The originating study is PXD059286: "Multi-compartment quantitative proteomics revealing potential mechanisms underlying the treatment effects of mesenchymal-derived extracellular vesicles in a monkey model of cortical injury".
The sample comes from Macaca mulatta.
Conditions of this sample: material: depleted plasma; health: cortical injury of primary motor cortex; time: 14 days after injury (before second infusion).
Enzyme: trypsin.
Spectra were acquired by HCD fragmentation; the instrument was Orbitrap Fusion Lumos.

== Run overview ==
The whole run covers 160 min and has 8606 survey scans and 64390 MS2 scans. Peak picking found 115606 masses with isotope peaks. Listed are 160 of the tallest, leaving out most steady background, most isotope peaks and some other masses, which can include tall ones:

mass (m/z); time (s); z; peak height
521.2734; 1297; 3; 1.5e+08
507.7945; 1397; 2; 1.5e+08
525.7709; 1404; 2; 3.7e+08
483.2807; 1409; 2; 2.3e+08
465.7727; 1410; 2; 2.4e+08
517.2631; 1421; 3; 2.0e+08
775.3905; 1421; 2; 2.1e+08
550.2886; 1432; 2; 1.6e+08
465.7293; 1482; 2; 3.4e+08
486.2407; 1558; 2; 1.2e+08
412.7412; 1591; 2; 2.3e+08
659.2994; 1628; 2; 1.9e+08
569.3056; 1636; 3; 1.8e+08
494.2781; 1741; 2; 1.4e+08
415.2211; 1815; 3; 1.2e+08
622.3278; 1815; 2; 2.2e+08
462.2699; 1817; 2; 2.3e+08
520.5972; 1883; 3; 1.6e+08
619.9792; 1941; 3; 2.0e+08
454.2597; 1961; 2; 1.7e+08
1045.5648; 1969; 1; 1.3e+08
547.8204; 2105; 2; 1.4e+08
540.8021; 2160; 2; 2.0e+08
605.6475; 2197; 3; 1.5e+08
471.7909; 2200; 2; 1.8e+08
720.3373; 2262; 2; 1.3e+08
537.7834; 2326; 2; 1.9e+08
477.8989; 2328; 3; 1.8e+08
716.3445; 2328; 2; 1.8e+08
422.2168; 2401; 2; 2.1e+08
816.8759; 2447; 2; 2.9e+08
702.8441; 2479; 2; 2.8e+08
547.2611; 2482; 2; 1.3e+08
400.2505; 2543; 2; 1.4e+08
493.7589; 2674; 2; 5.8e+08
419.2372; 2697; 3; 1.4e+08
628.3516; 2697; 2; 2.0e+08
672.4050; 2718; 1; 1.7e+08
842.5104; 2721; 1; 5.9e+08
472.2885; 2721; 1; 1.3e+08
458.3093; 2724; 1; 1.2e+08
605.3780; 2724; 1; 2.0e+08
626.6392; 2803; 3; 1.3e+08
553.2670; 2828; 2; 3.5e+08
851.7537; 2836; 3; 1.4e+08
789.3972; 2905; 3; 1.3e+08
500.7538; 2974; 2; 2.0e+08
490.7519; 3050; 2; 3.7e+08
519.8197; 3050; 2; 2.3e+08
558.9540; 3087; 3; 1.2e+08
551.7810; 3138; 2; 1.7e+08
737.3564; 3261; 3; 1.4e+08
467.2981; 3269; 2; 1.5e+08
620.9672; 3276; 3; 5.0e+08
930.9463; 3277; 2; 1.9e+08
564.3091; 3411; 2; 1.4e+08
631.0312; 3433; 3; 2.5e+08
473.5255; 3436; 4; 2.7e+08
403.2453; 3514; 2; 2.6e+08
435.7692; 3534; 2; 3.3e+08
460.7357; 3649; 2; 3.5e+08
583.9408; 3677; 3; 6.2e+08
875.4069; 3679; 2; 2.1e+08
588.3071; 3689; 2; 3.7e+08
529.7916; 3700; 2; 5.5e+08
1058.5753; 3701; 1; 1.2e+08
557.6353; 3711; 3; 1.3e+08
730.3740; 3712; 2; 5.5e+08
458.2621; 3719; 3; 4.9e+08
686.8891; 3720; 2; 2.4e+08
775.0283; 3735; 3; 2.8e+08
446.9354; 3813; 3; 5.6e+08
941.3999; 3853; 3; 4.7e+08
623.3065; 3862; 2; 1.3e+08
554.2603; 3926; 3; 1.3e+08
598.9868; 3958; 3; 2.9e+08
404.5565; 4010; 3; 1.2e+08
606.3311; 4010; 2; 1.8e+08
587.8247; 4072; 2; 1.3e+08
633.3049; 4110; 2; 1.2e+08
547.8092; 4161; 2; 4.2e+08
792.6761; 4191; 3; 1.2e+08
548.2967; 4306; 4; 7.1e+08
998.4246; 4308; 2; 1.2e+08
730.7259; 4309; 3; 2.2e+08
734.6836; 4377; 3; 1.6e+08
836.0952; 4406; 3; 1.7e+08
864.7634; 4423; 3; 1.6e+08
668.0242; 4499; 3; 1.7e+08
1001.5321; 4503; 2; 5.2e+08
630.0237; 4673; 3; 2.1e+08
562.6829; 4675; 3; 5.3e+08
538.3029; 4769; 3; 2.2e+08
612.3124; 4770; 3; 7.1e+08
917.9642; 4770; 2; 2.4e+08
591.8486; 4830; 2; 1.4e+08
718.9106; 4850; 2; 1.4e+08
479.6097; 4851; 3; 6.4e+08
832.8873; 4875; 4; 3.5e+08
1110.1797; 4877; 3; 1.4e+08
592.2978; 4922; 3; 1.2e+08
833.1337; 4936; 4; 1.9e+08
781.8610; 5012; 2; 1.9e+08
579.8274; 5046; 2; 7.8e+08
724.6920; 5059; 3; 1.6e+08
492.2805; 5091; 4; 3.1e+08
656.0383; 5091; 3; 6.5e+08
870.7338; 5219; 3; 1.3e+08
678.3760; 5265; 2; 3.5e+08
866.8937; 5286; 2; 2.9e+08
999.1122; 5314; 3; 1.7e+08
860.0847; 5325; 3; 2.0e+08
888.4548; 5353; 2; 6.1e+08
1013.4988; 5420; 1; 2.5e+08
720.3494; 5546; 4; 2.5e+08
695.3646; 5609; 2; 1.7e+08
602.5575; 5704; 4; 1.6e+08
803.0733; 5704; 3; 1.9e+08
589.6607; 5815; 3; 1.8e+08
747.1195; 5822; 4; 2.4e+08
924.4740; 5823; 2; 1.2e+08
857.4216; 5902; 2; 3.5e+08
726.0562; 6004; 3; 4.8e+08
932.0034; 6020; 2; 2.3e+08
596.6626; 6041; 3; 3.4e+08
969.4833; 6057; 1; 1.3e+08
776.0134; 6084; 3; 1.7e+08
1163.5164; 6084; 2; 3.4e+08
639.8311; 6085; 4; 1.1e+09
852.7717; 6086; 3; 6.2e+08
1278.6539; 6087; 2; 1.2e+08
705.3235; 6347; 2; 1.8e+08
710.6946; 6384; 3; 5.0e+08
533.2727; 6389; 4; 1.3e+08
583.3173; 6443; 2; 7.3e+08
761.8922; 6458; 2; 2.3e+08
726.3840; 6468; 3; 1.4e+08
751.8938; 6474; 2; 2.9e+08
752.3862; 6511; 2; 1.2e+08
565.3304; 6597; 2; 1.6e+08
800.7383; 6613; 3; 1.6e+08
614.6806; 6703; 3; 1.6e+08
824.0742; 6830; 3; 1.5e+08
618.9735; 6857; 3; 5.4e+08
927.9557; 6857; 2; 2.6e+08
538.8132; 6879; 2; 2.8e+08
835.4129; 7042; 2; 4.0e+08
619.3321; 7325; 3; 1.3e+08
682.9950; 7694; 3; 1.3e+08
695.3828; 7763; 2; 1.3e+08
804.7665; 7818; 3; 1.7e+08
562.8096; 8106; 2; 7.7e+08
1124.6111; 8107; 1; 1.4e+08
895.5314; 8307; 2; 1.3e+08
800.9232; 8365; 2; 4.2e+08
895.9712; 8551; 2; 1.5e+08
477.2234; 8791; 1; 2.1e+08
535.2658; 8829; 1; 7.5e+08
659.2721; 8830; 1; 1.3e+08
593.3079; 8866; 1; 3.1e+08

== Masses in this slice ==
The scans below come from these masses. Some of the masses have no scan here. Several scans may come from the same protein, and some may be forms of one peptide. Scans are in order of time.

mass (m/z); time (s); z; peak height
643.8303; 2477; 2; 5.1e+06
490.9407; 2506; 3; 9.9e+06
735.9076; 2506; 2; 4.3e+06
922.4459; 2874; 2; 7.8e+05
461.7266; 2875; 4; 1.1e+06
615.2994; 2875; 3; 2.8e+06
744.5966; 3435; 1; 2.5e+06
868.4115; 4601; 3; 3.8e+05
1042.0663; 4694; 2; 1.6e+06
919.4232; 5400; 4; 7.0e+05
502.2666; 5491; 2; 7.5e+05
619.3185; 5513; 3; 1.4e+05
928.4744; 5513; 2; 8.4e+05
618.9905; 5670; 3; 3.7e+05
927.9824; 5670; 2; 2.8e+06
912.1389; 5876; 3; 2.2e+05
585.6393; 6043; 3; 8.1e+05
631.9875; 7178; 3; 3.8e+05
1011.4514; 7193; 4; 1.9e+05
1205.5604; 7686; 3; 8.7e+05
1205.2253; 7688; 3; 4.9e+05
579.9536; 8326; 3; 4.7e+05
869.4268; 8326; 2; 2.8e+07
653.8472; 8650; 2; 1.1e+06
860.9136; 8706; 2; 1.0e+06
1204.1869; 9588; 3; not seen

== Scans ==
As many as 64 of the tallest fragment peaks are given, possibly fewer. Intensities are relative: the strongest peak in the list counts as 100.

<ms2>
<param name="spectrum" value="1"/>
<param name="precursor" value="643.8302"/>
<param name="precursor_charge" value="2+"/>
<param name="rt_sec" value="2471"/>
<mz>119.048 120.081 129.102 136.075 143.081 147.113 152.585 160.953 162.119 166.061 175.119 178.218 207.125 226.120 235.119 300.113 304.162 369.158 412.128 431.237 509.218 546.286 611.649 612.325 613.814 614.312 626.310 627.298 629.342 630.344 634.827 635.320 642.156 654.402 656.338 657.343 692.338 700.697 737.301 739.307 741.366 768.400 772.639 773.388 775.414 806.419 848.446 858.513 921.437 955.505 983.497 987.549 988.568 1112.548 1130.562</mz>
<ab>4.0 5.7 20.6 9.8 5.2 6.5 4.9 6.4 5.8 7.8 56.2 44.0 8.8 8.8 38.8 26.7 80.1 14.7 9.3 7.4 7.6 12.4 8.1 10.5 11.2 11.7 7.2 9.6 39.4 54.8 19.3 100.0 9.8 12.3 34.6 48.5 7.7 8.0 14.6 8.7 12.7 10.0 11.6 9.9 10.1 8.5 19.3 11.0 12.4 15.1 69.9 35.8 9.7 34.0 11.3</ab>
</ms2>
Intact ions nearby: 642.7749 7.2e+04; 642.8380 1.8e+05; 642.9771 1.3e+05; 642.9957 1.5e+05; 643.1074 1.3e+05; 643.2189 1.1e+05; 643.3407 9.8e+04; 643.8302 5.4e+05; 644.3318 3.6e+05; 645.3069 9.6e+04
Interpretation: KEEKHIMSER, 65% / anything else, 35%
Protein: non-specific serine/threonine protein kinase (EGK_15329, G7MQB5), if the peptide is right
What each peak is:
y1 175.119
y2 304.162
prec-18^2+ 634.827
y5 635.320
a8 955.505
b8 983.497
b9 1112.548

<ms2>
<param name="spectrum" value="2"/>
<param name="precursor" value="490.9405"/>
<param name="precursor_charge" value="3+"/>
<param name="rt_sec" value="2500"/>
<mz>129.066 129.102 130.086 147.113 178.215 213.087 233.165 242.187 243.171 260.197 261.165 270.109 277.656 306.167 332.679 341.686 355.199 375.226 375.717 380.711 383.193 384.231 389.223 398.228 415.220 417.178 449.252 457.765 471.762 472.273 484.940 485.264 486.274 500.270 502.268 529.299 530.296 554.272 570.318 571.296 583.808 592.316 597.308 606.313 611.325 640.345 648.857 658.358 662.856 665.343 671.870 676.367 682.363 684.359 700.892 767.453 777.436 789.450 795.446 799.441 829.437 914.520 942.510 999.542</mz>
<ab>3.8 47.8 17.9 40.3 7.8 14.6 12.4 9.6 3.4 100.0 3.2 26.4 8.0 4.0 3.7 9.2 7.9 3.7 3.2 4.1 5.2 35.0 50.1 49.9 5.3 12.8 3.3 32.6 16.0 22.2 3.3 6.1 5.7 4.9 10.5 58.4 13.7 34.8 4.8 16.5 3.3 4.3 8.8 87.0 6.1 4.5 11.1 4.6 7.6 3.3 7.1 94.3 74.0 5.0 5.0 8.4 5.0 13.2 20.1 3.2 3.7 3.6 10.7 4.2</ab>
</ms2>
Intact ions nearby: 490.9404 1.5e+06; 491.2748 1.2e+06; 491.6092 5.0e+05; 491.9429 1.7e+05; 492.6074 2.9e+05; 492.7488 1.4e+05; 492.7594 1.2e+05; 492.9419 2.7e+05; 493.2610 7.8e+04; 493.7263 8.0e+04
Interpretation: AGPRGDKLFGPDLK, 99%
Protein: Serpin family F member 2 (SERPINF2, F7BTD3)
What each peak is:
b2 129.066
y1-18 129.102
y1-17 130.086
y1 147.113
PD internal 213.087
y2-18 242.187
y2-17 243.171
y2 260.197
GPD internal 270.109
b7-18^2+ 332.679
b7^2+ 341.686
y3 375.226
GPDL internal 383.193
b8-18^2+ 389.223
b8^2+ 398.228
FGPD internal 417.178
b9^2+ 471.762
y4 472.273
prec-18^3+ 484.940
prec-17^3+ 485.264
b10^2+ 500.270
y5 529.299
b6 554.272
b12-18^2+ 597.308
b12^2+ 606.313
y6-18 658.358
b13^2+ 662.856
b7-17 665.343
y12^2+ 671.870
y6 676.367
b7 682.363
a8 767.453
b8-18 777.436
y7 789.450
b8 795.446
a9 914.520
b9 942.510
b10 999.542

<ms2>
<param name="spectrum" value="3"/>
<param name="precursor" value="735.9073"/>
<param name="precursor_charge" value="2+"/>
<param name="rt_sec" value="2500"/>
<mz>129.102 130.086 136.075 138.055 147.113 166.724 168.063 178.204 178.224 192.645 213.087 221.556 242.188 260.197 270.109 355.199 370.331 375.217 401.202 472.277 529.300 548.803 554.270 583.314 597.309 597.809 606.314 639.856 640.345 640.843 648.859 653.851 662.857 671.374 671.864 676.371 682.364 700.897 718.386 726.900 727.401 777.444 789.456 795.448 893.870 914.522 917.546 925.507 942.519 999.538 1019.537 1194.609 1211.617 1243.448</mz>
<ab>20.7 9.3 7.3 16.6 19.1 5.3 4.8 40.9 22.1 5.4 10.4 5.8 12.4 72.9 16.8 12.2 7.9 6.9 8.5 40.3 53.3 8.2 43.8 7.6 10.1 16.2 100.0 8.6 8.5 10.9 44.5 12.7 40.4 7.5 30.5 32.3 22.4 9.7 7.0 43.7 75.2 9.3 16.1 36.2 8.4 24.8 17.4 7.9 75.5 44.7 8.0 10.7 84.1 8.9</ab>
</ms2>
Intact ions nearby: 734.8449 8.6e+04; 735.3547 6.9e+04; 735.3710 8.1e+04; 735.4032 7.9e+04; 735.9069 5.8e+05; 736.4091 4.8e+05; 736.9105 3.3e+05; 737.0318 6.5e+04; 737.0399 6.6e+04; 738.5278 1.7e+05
The same neutral mass as scan 2, in a different charge state and at about the same time. Shared peaks include that scan's b12^2+, b13^2+, y1, y2, y4, y5, y6 and y7.
Interpretation: AGPRGDKLFGPDLK, 99%
Protein: Serpin family F member 2 (SERPINF2, F7BTD3)
What each peak is:
y1-18 129.102
y1-17 130.086
y1 147.113
PD internal 213.087
y2-18 242.188
y2 260.197
GPD internal 270.109
y4 472.277
y5 529.300
b11^2+ 548.803
b6 554.270
b12-18^2+ 597.309
b12^2+ 606.314
b13-18^2+ 653.851
b13^2+ 662.857
y6 676.371
b7 682.364
prec-18^2+ 726.900
prec-17^2+ 727.401
b8-18 777.444
y7 789.456
b8 795.448
a9 914.522
y8 917.546
b9 942.519
b10 999.538
b12 1211.617

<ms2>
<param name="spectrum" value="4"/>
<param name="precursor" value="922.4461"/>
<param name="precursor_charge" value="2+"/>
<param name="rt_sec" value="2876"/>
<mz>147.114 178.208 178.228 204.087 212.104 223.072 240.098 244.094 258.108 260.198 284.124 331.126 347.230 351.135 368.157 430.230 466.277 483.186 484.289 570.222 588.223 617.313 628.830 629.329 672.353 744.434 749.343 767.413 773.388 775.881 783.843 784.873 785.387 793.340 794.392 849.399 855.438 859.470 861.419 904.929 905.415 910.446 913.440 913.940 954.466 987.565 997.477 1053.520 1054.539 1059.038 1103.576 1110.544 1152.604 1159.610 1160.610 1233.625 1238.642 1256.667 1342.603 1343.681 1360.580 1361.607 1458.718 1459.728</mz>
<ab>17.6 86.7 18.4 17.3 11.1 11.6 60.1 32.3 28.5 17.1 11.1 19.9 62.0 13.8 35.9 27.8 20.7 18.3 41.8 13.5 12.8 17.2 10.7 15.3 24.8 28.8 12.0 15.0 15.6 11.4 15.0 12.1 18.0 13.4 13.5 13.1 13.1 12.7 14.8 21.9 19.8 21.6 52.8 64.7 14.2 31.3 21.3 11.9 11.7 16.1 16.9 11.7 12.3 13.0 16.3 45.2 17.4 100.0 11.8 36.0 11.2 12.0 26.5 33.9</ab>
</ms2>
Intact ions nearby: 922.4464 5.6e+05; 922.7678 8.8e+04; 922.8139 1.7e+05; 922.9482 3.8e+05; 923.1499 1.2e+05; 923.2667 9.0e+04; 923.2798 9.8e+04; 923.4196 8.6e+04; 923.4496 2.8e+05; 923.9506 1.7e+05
Interpretation: EQQDSPGDKDFLHSLK, 99%
Protein: Serpin family F member 2 (SERPINF2, F7BTD3)
What each peak is:
y1 147.114
b2-18 240.098
QD internal 244.094
b2 258.108
y2 260.198
QDS internal 331.126
y3 347.230
b3-18 368.157
y4-18 466.277
b4-18 483.186
y4 484.289
b5-18 570.222
b5 588.223
y11^2+ 628.830
y12^2+ 672.353
y6 744.434
b13^2+ 749.343
b14-18^2+ 783.843
y14-17^2+ 785.387
b15^2+ 849.399
y7 859.470
prec-18^2+ 913.440
prec-17^2+ 913.940
y8 987.565
y10 1159.610
y10 isotope 1160.610
y11-18 1238.642
y11 1256.667
b12-18 1342.603
y12 1343.681
b12 1360.580
y13 1458.718
y13 isotope 1459.728
Likely also present: YSKNILDRQDPPSVVVTSHQAPGEK [z=3] - y4 430.230, y6 629.329, y9 954.466, y11 1152.604, b10 1233.625

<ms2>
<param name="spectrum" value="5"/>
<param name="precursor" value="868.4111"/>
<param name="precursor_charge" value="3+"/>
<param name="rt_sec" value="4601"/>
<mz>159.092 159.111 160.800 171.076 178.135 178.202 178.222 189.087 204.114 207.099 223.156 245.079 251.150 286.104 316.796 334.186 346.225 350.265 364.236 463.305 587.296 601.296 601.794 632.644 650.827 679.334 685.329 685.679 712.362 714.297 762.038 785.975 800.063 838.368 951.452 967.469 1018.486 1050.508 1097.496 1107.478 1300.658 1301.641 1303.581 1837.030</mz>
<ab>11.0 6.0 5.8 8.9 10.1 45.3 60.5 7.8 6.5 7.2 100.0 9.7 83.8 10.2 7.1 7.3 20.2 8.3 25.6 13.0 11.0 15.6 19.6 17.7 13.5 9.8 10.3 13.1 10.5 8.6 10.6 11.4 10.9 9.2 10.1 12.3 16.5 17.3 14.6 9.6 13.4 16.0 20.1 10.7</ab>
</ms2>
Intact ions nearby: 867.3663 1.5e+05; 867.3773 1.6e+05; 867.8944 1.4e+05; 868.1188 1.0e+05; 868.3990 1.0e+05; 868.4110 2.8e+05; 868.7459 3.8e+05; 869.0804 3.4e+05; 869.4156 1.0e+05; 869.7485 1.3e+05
Interpretation: HIIVAC[Carbamidomethyl]EGSPHVPVHFDASVEDST, 90%
Protein: Ribonuclease pancreatic (RNASE1, Q8SPN5)
What each peak is:
y2-18 189.087
y2 207.099
a2 223.156
ED internal 245.079
b2 251.150
b3-18 346.225
b3 364.236
b4 463.305
b11^2+ 601.296
b11^2+ isotope 601.794
b12^2+ 650.827
b9 967.469
b19-18^2+ 1018.486
y10 1107.478
b12 1300.658
y12 1303.581

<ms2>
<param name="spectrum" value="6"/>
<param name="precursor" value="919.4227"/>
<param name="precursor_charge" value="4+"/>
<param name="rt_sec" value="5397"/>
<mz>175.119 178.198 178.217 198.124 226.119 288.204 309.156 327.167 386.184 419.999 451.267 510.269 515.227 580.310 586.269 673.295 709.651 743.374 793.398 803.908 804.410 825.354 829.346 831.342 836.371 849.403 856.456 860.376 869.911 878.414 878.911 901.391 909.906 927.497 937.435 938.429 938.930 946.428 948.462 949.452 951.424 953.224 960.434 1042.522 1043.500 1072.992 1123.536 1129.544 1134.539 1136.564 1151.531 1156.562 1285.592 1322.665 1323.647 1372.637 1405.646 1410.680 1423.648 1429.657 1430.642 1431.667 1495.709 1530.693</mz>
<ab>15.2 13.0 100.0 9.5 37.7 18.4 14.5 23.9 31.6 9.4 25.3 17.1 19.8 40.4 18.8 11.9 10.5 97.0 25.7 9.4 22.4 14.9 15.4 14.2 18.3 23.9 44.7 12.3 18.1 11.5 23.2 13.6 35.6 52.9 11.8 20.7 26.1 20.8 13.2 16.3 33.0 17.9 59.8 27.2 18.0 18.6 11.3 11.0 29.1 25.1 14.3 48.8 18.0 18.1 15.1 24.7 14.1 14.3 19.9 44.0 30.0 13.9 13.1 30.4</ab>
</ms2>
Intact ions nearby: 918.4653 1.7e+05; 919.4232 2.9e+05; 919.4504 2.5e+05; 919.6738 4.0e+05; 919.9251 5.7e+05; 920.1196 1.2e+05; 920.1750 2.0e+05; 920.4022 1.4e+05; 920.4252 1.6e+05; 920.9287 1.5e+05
Interpretation: TFHEASEDC[Carbamidomethyl]ISRGGTLGTPQTGSENDALYEYLR, 99%
Protein: C-type lectin domain family 3 member B (CLEC3B, F6T0W5)
What each peak is:
y1 175.119
PQ-28 internal 198.124
PQ internal 226.119
y2 288.204
TPQ-18 internal 309.156
TPQ internal 327.167
b3 386.184
y3 451.267
b4 515.227
y4 580.310
b5 586.269
b6 673.295
y5 743.374
y6 856.456
y15-17^2+ 869.911
y15^2+ 878.414
y15^2+ isotope 878.911
b17-17^2+ 901.391
b17^2+ 909.906
y7 927.497
b18-18^2+ 951.424
b18^2+ 960.434
y8 1042.522
b20^2+ 1072.992
y9 1156.562
y10 1285.592
y11 1372.637
y12 1429.657
y13 1530.693

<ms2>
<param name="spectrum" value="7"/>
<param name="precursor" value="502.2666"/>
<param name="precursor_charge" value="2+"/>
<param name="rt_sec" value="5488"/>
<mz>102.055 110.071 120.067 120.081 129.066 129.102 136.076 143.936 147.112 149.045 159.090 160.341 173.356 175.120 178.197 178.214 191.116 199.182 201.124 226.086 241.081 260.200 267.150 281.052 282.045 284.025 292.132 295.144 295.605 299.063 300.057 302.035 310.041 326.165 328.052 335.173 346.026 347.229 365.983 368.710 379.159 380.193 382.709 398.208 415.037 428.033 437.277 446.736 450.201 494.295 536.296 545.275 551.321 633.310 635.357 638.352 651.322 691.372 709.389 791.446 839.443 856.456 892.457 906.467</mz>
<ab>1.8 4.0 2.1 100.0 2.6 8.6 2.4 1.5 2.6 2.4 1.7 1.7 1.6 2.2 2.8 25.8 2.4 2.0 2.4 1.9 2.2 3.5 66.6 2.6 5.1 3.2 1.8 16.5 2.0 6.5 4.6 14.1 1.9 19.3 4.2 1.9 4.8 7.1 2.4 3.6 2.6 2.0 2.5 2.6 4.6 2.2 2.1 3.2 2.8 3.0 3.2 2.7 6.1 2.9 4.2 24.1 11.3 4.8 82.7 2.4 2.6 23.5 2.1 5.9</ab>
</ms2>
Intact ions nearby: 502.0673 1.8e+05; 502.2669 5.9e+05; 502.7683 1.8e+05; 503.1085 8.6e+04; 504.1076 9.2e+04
Interpretation: FFASGFSLK, 99%
Protein: Vitelline membrane outer layer protein 1 homolog (VMO1, F7HR94)
What each peak is:
Imm-F 120.081
y1-18 129.102
y1 147.112
SL internal 201.124
y2 260.200
a2 267.150
b2 295.144
y3 347.229
SGFS internal 379.159
y4 494.295
y5 551.321
y6 638.352
y7-18 691.372
y7 709.389
y8 856.456

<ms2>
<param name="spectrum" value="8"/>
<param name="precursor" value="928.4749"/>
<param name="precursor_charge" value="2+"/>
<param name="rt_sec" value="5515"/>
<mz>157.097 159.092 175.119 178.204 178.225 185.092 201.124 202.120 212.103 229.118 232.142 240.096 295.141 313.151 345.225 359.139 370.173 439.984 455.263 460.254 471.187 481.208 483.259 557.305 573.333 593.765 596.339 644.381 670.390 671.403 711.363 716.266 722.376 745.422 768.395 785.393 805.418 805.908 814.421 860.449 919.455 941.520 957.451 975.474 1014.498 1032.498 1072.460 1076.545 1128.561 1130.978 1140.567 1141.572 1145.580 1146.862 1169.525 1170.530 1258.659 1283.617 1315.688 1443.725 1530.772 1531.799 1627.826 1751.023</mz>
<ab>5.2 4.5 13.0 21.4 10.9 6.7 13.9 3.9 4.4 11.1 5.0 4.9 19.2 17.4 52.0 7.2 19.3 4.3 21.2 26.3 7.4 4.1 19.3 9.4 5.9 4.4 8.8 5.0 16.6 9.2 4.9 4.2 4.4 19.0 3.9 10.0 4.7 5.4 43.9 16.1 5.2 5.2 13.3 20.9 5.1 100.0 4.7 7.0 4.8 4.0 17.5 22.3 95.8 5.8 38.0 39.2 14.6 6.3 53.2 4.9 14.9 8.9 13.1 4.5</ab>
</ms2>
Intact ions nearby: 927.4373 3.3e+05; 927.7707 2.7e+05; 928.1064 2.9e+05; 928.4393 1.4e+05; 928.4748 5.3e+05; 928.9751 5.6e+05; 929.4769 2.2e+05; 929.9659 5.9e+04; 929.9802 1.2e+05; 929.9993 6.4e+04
Interpretation: VEPSQGILGDDTALN[Deamidated]GIR, 99%
Protein: Vitelline membrane outer layer protein 1 homolog (VMO1, F7HR94)
What each peak is:
PS-28 internal 157.097
y1 175.119
PS internal 185.092
a2 201.124
b2 229.118
PSQ-18 internal 295.141
PSQ internal 313.151
y3 345.225
PSQG internal 370.173
y4 460.254
PSQGI internal 483.259
y5 573.333
PSQGIL internal 596.339
y6 644.381
b7 711.363
y14^2+ 722.376
y7 745.422
y16-18^2+ 805.418
y16-17^2+ 805.908
y16^2+ 814.421
y8 860.449
prec-18^2+ 919.455
y9-18 957.451
y9 975.474
y10-18 1014.498
y10 1032.498
y11-17 1128.561
y11 1145.580
y12 1258.659
b13 1283.617
y13 1315.688
y14 1443.725
y15 1530.772
y16 1627.826

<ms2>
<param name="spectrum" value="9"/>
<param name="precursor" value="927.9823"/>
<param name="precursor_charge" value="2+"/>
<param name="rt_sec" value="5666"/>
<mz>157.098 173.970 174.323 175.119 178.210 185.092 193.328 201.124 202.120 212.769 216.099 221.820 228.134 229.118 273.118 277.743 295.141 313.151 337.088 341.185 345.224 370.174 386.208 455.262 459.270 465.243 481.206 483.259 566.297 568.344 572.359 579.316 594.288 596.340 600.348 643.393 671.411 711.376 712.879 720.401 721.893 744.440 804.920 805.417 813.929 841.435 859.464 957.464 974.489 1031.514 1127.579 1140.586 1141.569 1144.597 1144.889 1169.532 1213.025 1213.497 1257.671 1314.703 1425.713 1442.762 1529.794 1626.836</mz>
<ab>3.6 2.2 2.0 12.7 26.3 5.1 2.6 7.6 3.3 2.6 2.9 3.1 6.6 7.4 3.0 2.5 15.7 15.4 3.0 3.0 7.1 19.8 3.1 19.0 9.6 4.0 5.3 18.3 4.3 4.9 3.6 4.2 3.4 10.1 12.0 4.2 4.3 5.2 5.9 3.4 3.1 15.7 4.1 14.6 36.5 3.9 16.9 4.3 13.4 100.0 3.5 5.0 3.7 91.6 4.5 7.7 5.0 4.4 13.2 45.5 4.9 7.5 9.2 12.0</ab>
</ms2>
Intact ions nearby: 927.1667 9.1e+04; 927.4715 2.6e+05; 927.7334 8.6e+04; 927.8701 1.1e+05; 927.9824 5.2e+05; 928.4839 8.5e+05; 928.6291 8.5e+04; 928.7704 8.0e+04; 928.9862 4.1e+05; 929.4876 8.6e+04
Against scan 8, this peptide measures about 0.99 Da lighter. The peaks in common include that scan's b2, b7, y1 and y3. Moved by the same mass: that scan's y4 to 459.270, y5 to 572.359, y6 to 643.393, y7 to 744.440, y8 to 859.464.
Interpretation: VEPSQGILGDDTALNGIR, 99%
Protein: Vitelline membrane outer layer protein 1 homolog (VMO1, F7HR94)
What each peak is:
PS-28 internal 157.098
y1 175.119
PS internal 185.092
a2 201.124
SQ internal 216.099
LN internal 228.134
b2 229.118
SQG internal 273.118
PSQ-18 internal 295.141
PSQ internal 313.151
y3 345.224
PSQG internal 370.174
y4 459.270
PSQGI internal 483.259
y5 572.359
PSQGIL internal 596.340
y6 643.393
b7 711.376
y14-18^2+ 712.879
y14^2+ 721.893
y7 744.440
y16-18^2+ 804.920
y16-17^2+ 805.417
y16^2+ 813.929
y8 859.464
y9-17 957.464
y9 974.489
y10 1031.514
y11-17 1127.579
y11 1144.597
y12 1257.671
y13 1314.703
y14-17 1425.713
y14 1442.762
y15 1529.794
y16 1626.836

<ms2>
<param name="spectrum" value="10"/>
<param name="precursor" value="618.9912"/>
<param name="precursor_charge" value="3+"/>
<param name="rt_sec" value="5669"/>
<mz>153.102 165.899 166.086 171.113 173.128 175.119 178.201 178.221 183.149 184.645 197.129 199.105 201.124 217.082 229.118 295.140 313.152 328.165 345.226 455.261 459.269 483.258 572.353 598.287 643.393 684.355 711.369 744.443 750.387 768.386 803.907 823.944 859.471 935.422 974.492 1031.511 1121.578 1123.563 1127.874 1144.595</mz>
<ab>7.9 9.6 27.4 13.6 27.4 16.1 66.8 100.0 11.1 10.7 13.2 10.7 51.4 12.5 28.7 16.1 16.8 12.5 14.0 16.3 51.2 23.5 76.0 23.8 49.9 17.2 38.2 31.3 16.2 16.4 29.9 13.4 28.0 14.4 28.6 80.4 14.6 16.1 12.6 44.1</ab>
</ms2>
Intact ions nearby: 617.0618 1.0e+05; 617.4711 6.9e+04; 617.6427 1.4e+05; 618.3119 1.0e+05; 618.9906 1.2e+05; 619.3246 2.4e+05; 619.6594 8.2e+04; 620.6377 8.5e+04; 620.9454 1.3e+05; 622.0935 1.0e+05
Same neutral mass as scan 9, in a different charge state and at about the same time. The peaks in common include that scan's y4, y5, y6, y7, y8, y9, y10 and y11.
Interpretation: VEPSQGILGDDTALNGIR, 99%
Protein: Vitelline membrane outer layer protein 1 homolog (VMO1, F7HR94)
What each peak is:
GI internal 171.113
y1 175.119
a2 201.124
DT internal 217.082
b2 229.118
PSQ-18 internal 295.140
PSQ internal 313.152
y3 345.226
y4 459.269
PSQGI internal 483.258
y5 572.353
b6 598.287
y6 643.393
b7 711.369
y7 744.443
y8 859.471
y9 974.492
y10 1031.511
y11 1144.595

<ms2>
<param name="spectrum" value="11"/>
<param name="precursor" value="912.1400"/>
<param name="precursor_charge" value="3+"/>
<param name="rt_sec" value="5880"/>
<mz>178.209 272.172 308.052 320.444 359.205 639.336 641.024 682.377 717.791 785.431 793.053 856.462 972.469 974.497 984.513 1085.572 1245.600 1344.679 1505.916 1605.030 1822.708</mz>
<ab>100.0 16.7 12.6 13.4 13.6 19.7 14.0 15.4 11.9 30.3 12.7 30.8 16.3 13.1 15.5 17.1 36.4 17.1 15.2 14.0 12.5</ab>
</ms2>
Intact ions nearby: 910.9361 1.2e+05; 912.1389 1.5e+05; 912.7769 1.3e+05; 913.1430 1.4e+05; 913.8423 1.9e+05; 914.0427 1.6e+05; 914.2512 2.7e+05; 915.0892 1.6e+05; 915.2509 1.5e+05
Interpretation: TAGFVKPFTEAQLVC[Carbamidomethyl]TQAGGQLASPR, 90%
Protein: Pulmonary surfactant-associated protein D (SFTPD, Q1PBC5)
What each peak is:
y2 272.172
y3 359.205
b12^2+ 639.336
y8 785.431
y9 856.462
y10 984.513
y11 1085.572
y12 1245.600
y13 1344.679

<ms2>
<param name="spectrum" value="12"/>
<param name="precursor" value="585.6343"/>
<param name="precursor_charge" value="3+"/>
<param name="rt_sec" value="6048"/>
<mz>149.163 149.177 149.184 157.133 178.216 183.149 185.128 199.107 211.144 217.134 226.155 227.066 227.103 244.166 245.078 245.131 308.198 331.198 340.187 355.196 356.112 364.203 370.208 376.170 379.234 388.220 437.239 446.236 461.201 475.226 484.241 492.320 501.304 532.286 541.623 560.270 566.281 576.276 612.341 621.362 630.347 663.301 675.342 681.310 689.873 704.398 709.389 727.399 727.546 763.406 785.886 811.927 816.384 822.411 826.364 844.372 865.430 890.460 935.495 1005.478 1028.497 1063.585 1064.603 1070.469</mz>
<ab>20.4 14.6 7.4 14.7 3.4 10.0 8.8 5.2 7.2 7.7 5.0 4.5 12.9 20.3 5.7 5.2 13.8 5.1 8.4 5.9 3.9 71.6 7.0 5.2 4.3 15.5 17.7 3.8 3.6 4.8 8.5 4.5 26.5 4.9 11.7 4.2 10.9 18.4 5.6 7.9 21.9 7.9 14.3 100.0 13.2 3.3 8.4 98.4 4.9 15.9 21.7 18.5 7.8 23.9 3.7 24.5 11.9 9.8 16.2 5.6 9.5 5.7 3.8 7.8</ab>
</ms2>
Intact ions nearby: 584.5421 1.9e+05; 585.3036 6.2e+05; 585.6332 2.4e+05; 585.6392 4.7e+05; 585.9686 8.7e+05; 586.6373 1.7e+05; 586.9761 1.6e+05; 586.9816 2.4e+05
Interpretation: LAPPLEEDYPELGSPK, 99%
Protein: Serpin family F member 2 (SERPINF2, F7BTD3)
What each peak is:
a2 157.133
PL-28 internal 183.149
b2 185.128
PE-28 internal 199.107
PL internal 211.144
y2-18 226.155
ED-18 internal 227.066
PE internal 227.103
y2 244.166
ED internal 245.078
PPL internal 308.198
y3 331.198
PLE internal 340.187
y7-18^2+ 355.196
y7^2+ 364.203
y4-18 370.208
b4 379.234
y4 388.220
PPLE internal 437.239
PELGS internal 484.241
b5 492.320
y5 501.304
PPLEE internal 566.281
y6-18 612.341
b6 621.362
y6 630.347
PPLEED internal 681.310
y7-18 709.389
y7 727.399
y14^2+ 785.886
b8 865.430
y8 890.460
b9 1028.497

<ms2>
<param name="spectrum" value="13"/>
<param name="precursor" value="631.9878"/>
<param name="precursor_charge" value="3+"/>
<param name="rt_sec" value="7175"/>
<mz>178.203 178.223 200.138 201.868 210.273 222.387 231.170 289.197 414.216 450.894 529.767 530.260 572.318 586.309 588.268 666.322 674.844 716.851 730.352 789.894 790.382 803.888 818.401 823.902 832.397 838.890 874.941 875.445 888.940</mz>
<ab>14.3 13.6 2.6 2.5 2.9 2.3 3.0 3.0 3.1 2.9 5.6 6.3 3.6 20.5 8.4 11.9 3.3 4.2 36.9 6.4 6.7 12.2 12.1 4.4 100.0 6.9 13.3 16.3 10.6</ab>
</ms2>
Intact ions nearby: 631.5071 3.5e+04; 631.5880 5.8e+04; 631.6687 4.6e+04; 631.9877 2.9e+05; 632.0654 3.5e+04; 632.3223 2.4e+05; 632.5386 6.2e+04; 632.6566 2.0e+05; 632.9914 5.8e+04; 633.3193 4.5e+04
Interpretation: RC[Carbamidomethyl]RDPLPYIC[Carbamidomethyl]QFGIV, 99%
Protein: C-type lectin domain family 3 member B (CLEC3B, F6T0W5)
What each peak is:
y2 231.170
b8^2+ 529.767
b9^2+ 586.309
b4 588.268
b10^2+ 666.322
b11^2+ 730.352
b12^2+ 803.888
b13^2+ 832.397
b14^2+ 888.940

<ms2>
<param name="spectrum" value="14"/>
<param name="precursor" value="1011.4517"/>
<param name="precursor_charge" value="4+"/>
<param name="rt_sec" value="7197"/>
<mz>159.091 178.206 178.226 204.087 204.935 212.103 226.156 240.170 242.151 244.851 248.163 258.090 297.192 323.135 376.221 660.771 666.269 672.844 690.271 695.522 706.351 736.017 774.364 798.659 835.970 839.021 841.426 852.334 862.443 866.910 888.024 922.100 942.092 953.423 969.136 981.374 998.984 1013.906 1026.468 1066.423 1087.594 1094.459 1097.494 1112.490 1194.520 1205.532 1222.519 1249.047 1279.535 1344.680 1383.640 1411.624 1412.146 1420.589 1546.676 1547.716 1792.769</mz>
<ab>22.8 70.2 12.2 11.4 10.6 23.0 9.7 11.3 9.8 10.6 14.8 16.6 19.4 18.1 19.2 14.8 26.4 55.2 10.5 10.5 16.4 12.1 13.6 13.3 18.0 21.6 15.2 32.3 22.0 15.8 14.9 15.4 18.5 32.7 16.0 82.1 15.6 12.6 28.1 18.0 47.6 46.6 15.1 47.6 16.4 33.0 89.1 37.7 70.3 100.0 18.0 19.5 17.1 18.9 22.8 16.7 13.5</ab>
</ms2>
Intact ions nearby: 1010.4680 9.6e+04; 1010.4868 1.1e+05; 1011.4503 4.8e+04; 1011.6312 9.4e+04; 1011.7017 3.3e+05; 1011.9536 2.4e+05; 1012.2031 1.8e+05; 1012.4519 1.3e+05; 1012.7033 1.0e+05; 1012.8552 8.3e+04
Interpretation: FRC[Carbamidomethyl]SDGEELQGPGLSWGDFGDWSDPC[Carbamidomethyl]PKGVC[Carbamidomethyl]GLQTK, 99%
Protein: Vitelline membrane outer layer protein 1 homolog (VMO1, F7HR94)
What each peak is:
Imm-W 159.091
GPG internal 212.103
PK internal 226.156
LQ internal 242.151
y2 248.163
PC[Carbamidomethyl] internal 258.090
y3 376.221
b5 666.269
y12^2+ 672.844
y6 706.351
b7 852.334
y8 862.443
y15^2+ 866.910
y25^3+ 922.100
b8 981.374
y18^2+ 1026.468
y10 1087.594
b9 1094.459
y20^2+ 1112.490
a10 1194.520
y21^2+ 1205.532
b10 1222.519
b22^2+ 1249.047
b11 1279.535
y12 1344.680
b14 1546.676

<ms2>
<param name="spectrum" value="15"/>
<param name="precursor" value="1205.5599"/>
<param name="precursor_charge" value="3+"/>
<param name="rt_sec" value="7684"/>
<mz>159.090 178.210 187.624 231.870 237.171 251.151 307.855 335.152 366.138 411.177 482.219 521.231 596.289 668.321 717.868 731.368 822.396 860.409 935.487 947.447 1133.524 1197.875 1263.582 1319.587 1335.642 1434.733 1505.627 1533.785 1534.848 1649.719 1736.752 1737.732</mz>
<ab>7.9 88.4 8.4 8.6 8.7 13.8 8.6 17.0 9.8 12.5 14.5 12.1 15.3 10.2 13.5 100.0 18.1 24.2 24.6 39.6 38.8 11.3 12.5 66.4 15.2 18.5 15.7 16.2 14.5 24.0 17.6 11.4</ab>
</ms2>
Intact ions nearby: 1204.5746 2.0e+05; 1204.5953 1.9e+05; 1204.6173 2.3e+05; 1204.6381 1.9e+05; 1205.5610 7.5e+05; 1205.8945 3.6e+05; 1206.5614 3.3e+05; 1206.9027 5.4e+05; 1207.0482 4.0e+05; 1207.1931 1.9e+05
Interpretation: LHC[Carbamidomethyl]APGSVLGNTQVVESQSGSWGEWSEPLWC[Carbamidomethyl]R at M+1, 99%
Protein: Vitelline membrane outer layer protein 1 homolog (VMO1, F7HR94)
What each peak is:
Imm-W 159.090
b2 251.151
y2 335.152
b3 411.177
b4 482.219
y3 521.231
b13^2+ 668.321
b14^2+ 717.868
y5 731.368
b8 822.396
y6 860.409
b9 935.487
y7 947.447
y8 1133.524
y10 1319.587
b13 1335.642
b14 1434.733
b15 1533.785
y13 1649.719
y14 1736.752

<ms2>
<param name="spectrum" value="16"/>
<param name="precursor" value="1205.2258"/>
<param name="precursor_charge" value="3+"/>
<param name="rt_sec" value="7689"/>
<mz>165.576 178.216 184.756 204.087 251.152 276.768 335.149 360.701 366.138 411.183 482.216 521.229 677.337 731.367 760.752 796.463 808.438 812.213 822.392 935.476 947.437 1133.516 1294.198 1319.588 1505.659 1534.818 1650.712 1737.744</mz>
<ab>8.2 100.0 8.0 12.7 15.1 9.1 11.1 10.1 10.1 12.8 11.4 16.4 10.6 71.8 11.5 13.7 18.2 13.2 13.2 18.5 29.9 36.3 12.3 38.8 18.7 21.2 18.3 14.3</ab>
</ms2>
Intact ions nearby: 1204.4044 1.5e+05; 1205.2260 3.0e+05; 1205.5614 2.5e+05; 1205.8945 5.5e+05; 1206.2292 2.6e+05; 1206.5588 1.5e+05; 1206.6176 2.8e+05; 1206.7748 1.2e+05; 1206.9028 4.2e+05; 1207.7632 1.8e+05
Interpretation: LHC[Carbamidomethyl]APGSVLGNTQVVESQSGSWGEWSEPLWC[Carbamidomethyl]R, 90%
Protein: Vitelline membrane outer layer protein 1 homolog (VMO1, F7HR94)
What each peak is:
b2 251.152
y2 335.149
b3 411.183
b4 482.216
y3 521.229
y5 731.367
b8 822.392
b9 935.476
y7 947.437
y8 1133.516
y10 1319.588
y11 1505.659

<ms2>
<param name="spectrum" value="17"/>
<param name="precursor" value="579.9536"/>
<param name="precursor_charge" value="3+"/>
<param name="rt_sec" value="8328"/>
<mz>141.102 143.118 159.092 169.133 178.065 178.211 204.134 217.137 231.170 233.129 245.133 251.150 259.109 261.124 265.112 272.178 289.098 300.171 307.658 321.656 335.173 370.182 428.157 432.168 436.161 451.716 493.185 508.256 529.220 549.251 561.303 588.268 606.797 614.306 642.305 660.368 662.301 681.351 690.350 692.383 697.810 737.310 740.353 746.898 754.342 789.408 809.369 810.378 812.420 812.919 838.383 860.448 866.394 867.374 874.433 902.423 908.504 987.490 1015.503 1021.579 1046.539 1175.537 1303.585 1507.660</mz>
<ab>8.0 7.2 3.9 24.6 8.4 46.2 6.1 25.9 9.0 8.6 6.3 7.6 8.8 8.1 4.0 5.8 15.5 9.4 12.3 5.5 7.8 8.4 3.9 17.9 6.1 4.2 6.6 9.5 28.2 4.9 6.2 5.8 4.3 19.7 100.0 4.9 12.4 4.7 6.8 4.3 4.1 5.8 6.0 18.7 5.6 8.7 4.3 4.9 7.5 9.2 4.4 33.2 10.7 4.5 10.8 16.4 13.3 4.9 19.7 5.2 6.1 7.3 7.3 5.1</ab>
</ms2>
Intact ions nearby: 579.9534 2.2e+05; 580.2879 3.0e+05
Relative to scan 13, the neutral mass is about 156.10 Da lighter. The peaks in common include scan 13's y2. Shifted by that mass, divided by the ion's charge: that scan's b4 to 432.168 (b3 here), b8^2+ to 451.716 (b7^2+ here), b9^2+ to 508.256 (b8^2+ here), b10^2+ to 588.268 (b9^2+ here), b13^2+ to 754.342 (b12^2+ here).
Interpretation: C[Carbamidomethyl]RDPLPYIC[Carbamidomethyl]QFGIV, 99%
Protein: C-type lectin domain family 3 member B (CLEC3B, F6T0W5)
What each peak is:
y2 231.170
b4^2+ 265.112
b5^2+ 321.656
b6^2+ 370.182
b3 432.168
b7^2+ 451.716
C[Carbamidomethyl]QFG internal 493.185
b8^2+ 508.256
b4 529.220
IC[Carbamidomethyl]QF internal 549.251
b9^2+ 588.268
a5 614.306
b5 642.305
PYIC[Carbamidomethyl]Q internal 662.301
b12^2+ 754.342
y13^2+ 789.408
PYIC[Carbamidomethyl]QF internal 809.369
b7 902.423
b8 1015.503
b9 1175.537
b10 1303.585
b12 1507.660

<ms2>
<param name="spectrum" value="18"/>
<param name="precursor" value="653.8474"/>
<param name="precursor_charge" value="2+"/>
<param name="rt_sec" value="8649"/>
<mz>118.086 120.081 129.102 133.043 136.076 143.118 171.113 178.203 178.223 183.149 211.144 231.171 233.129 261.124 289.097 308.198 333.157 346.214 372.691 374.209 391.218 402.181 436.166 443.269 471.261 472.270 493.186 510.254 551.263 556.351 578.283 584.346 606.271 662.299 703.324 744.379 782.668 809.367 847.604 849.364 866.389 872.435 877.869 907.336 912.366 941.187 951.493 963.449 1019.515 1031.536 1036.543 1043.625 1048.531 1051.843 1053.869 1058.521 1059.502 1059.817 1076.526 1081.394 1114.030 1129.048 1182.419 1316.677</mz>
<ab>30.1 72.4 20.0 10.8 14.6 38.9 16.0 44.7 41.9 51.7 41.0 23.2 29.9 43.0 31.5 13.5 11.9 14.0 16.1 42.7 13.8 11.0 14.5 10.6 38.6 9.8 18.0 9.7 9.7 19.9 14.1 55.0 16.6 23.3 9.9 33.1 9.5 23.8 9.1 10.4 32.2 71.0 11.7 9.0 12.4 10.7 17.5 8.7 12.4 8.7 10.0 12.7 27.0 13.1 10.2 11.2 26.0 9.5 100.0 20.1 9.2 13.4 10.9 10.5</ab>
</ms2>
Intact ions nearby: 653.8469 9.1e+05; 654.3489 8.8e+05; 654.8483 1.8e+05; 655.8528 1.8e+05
Against scan 17, the neutral mass is about 431.16 Da lighter. Recurring here: that scan's y2. Shifted by that mass: that scan's b5 to 211.144 (b2 here), b7 to 471.261 (b4 here), b8 to 584.346 (b5 here), b9 to 744.379 (b6 here), b10 to 872.435 (b7 here).
Interpretation: PLPYIC[Carbamidomethyl]QFGIV, 99%
Protein: C-type lectin domain family 3 member B (CLEC3B, F6T0W5)
What each peak is:
y1 118.086
Imm-F 120.081
Imm-C(cam) 133.043
Imm-Y 136.076
GI-28 internal 143.118
GI internal 171.113
a2 183.149
b2 211.144
y2 231.171
PY-28 internal 233.129
PY internal 261.124
C[Carbamidomethyl]Q internal 289.097
b3 308.198
QFG internal 333.157
LPY internal 374.209
IC[Carbamidomethyl]Q internal 402.181
C[Carbamidomethyl]QF internal 436.166
a4 443.269
b4 471.261
C[Carbamidomethyl]QFG internal 493.186
a5 556.351
b5 584.346
PYIC[Carbamidomethyl]Q internal 662.299
b6 744.379
PYIC[Carbamidomethyl]QF internal 809.367
b7 872.435
a9 1048.531
b9-18 1058.521
b9-17 1059.502
b9 1076.526

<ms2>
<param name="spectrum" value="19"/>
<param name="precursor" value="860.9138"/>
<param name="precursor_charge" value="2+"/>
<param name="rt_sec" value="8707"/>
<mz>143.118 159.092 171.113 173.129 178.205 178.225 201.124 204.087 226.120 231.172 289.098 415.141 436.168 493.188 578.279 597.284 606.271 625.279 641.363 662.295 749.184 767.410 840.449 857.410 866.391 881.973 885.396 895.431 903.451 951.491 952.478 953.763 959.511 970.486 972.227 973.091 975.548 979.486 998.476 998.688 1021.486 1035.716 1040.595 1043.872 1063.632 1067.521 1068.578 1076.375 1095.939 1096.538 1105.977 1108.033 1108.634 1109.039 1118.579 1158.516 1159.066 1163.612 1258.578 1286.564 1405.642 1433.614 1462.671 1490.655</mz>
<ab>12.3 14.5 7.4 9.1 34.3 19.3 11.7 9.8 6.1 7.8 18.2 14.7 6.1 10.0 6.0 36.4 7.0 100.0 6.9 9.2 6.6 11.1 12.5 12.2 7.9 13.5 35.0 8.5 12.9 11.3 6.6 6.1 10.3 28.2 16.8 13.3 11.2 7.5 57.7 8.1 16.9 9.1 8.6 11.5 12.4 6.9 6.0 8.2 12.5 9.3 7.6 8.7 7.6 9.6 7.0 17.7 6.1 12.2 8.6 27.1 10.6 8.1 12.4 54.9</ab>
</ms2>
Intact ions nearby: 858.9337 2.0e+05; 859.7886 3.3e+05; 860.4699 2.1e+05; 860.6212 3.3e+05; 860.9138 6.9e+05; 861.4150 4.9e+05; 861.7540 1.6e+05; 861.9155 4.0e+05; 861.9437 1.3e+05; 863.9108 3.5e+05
Against scan 17, this peptide measures about 17.03 Da lighter. The peaks in common include scan 17's y2. Shifted by that mass: that scan's b3 to 415.141, b5 to 625.279, b7 to 885.396, b8 to 998.476, b9 to 1158.516.
Interpretation: C[Pyro-carbamidomethyl]RDPLPYIC[Carbamidomethyl]QFGIV, 70% / anything else, 30%
Protein: C-type lectin domain family 3 member B (CLEC3B, F6T0W5), if the peptide is right
What each peak is:
y2 231.172
b3 415.141
C[Carbamidomethyl]QF internal 436.168
C[Carbamidomethyl]QFG internal 493.188
a5 597.284
b5 625.279
PYIC[Carbamidomethyl]Q internal 662.295
b7 885.396
a8 970.486
b8 998.476
y9 1096.538
b9 1158.516
a10 1258.578
b10 1286.564
a11 1405.642
b11 1433.614
a12 1462.671
b12 1490.655

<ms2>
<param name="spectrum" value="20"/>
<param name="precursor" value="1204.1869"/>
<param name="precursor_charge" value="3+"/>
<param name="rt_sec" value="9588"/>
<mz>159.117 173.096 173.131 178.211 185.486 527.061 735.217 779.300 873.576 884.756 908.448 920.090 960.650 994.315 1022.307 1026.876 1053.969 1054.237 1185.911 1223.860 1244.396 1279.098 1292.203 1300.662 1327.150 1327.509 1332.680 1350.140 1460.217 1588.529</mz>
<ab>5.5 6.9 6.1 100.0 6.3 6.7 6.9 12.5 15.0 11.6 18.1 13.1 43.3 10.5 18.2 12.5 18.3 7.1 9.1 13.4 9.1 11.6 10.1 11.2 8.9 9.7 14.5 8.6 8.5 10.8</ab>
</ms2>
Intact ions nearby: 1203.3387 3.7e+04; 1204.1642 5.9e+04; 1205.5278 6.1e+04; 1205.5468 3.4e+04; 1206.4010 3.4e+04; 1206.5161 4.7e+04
Interpretation: unidentified

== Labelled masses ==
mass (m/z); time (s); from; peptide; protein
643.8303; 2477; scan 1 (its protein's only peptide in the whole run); KEEKHIMSER (uncertain); non-specific serine/threonine protein kinase (G7MQB5), if the peptide is right (rests on one peptide)
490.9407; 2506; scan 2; AGPRGDKLFGPDLK; SERPINF2
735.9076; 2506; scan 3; AGPRGDKLFGPDLK; SERPINF2
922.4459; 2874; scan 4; EQQDSPGDKDFLHSLK; SERPINF2
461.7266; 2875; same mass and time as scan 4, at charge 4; EQQDSPGDKDFLHSLK; SERPINF2
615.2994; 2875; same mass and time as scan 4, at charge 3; EQQDSPGDKDFLHSLK; SERPINF2
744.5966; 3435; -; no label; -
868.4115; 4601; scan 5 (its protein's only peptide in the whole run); HIIVAC[Carbamidomethyl]EGSPHVPVHFDASVEDST; RNASE1 (rests on one peptide)
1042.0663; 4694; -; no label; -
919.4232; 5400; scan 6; TFHEASEDC[Carbamidomethyl]ISRGGTLGTPQTGSENDALYEYLR; CLEC3B
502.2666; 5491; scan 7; FFASGFSLK; VMO1
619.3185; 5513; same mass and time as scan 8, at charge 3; VEPSQGILGDDTALN[Deamidated]GIR; VMO1
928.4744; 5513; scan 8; VEPSQGILGDDTALN[Deamidated]GIR; VMO1
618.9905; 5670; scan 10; VEPSQGILGDDTALNGIR; VMO1
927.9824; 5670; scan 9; VEPSQGILGDDTALNGIR; VMO1
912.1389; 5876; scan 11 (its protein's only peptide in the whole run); TAGFVKPFTEAQLVC[Carbamidomethyl]TQAGGQLASPR; SFTPD (rests on one peptide)
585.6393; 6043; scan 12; LAPPLEEDYPELGSPK; SERPINF2
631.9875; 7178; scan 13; RC[Carbamidomethyl]RDPLPYIC[Carbamidomethyl]QFGIV; CLEC3B
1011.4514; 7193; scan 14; FRC[Carbamidomethyl]SDGEELQGPGLSWGDFGDWSDPC[Carbamidomethyl]PKGVC[Carbamidomethyl]GLQTK; VMO1
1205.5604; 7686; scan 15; LHC[Carbamidomethyl]APGSVLGNTQVVESQSGSWGEWSEPLWC[Carbamidomethyl]R at M+1; VMO1
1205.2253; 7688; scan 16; LHC[Carbamidomethyl]APGSVLGNTQVVESQSGSWGEWSEPLWC[Carbamidomethyl]R; VMO1
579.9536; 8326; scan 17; C[Carbamidomethyl]RDPLPYIC[Carbamidomethyl]QFGIV; CLEC3B
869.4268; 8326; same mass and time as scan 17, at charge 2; C[Carbamidomethyl]RDPLPYIC[Carbamidomethyl]QFGIV; CLEC3B
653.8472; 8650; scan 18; PLPYIC[Carbamidomethyl]QFGIV; CLEC3B
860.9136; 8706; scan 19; C[Pyro-carbamidomethyl]RDPLPYIC[Carbamidomethyl]QFGIV (uncertain); CLEC3B, if the peptide is right
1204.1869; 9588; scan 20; no label; -

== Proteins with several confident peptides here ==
- Scans 2, 3, 4 and 12: 3 peptides of Serpin family F member 2 (SERPINF2, F7BTD3). These scans cover residues 549-594 of its 594 residues.
- Scans 6, 13, 17 and 18: 4 peptides of C-type lectin domain family 3 member B (CLEC3B, F6T0W5). These scans cover residues 90-122 and 188-202 of its 202 residues. Scan 19 may belong here too.
- Scans 7, 8, 9, 10, 14, 15 and 16: 4 peptides of Vitelline membrane outer layer protein 1 homolog (VMO1, F7HR94). These scans cover residues 57-115 and 144-179 of its 202 residues.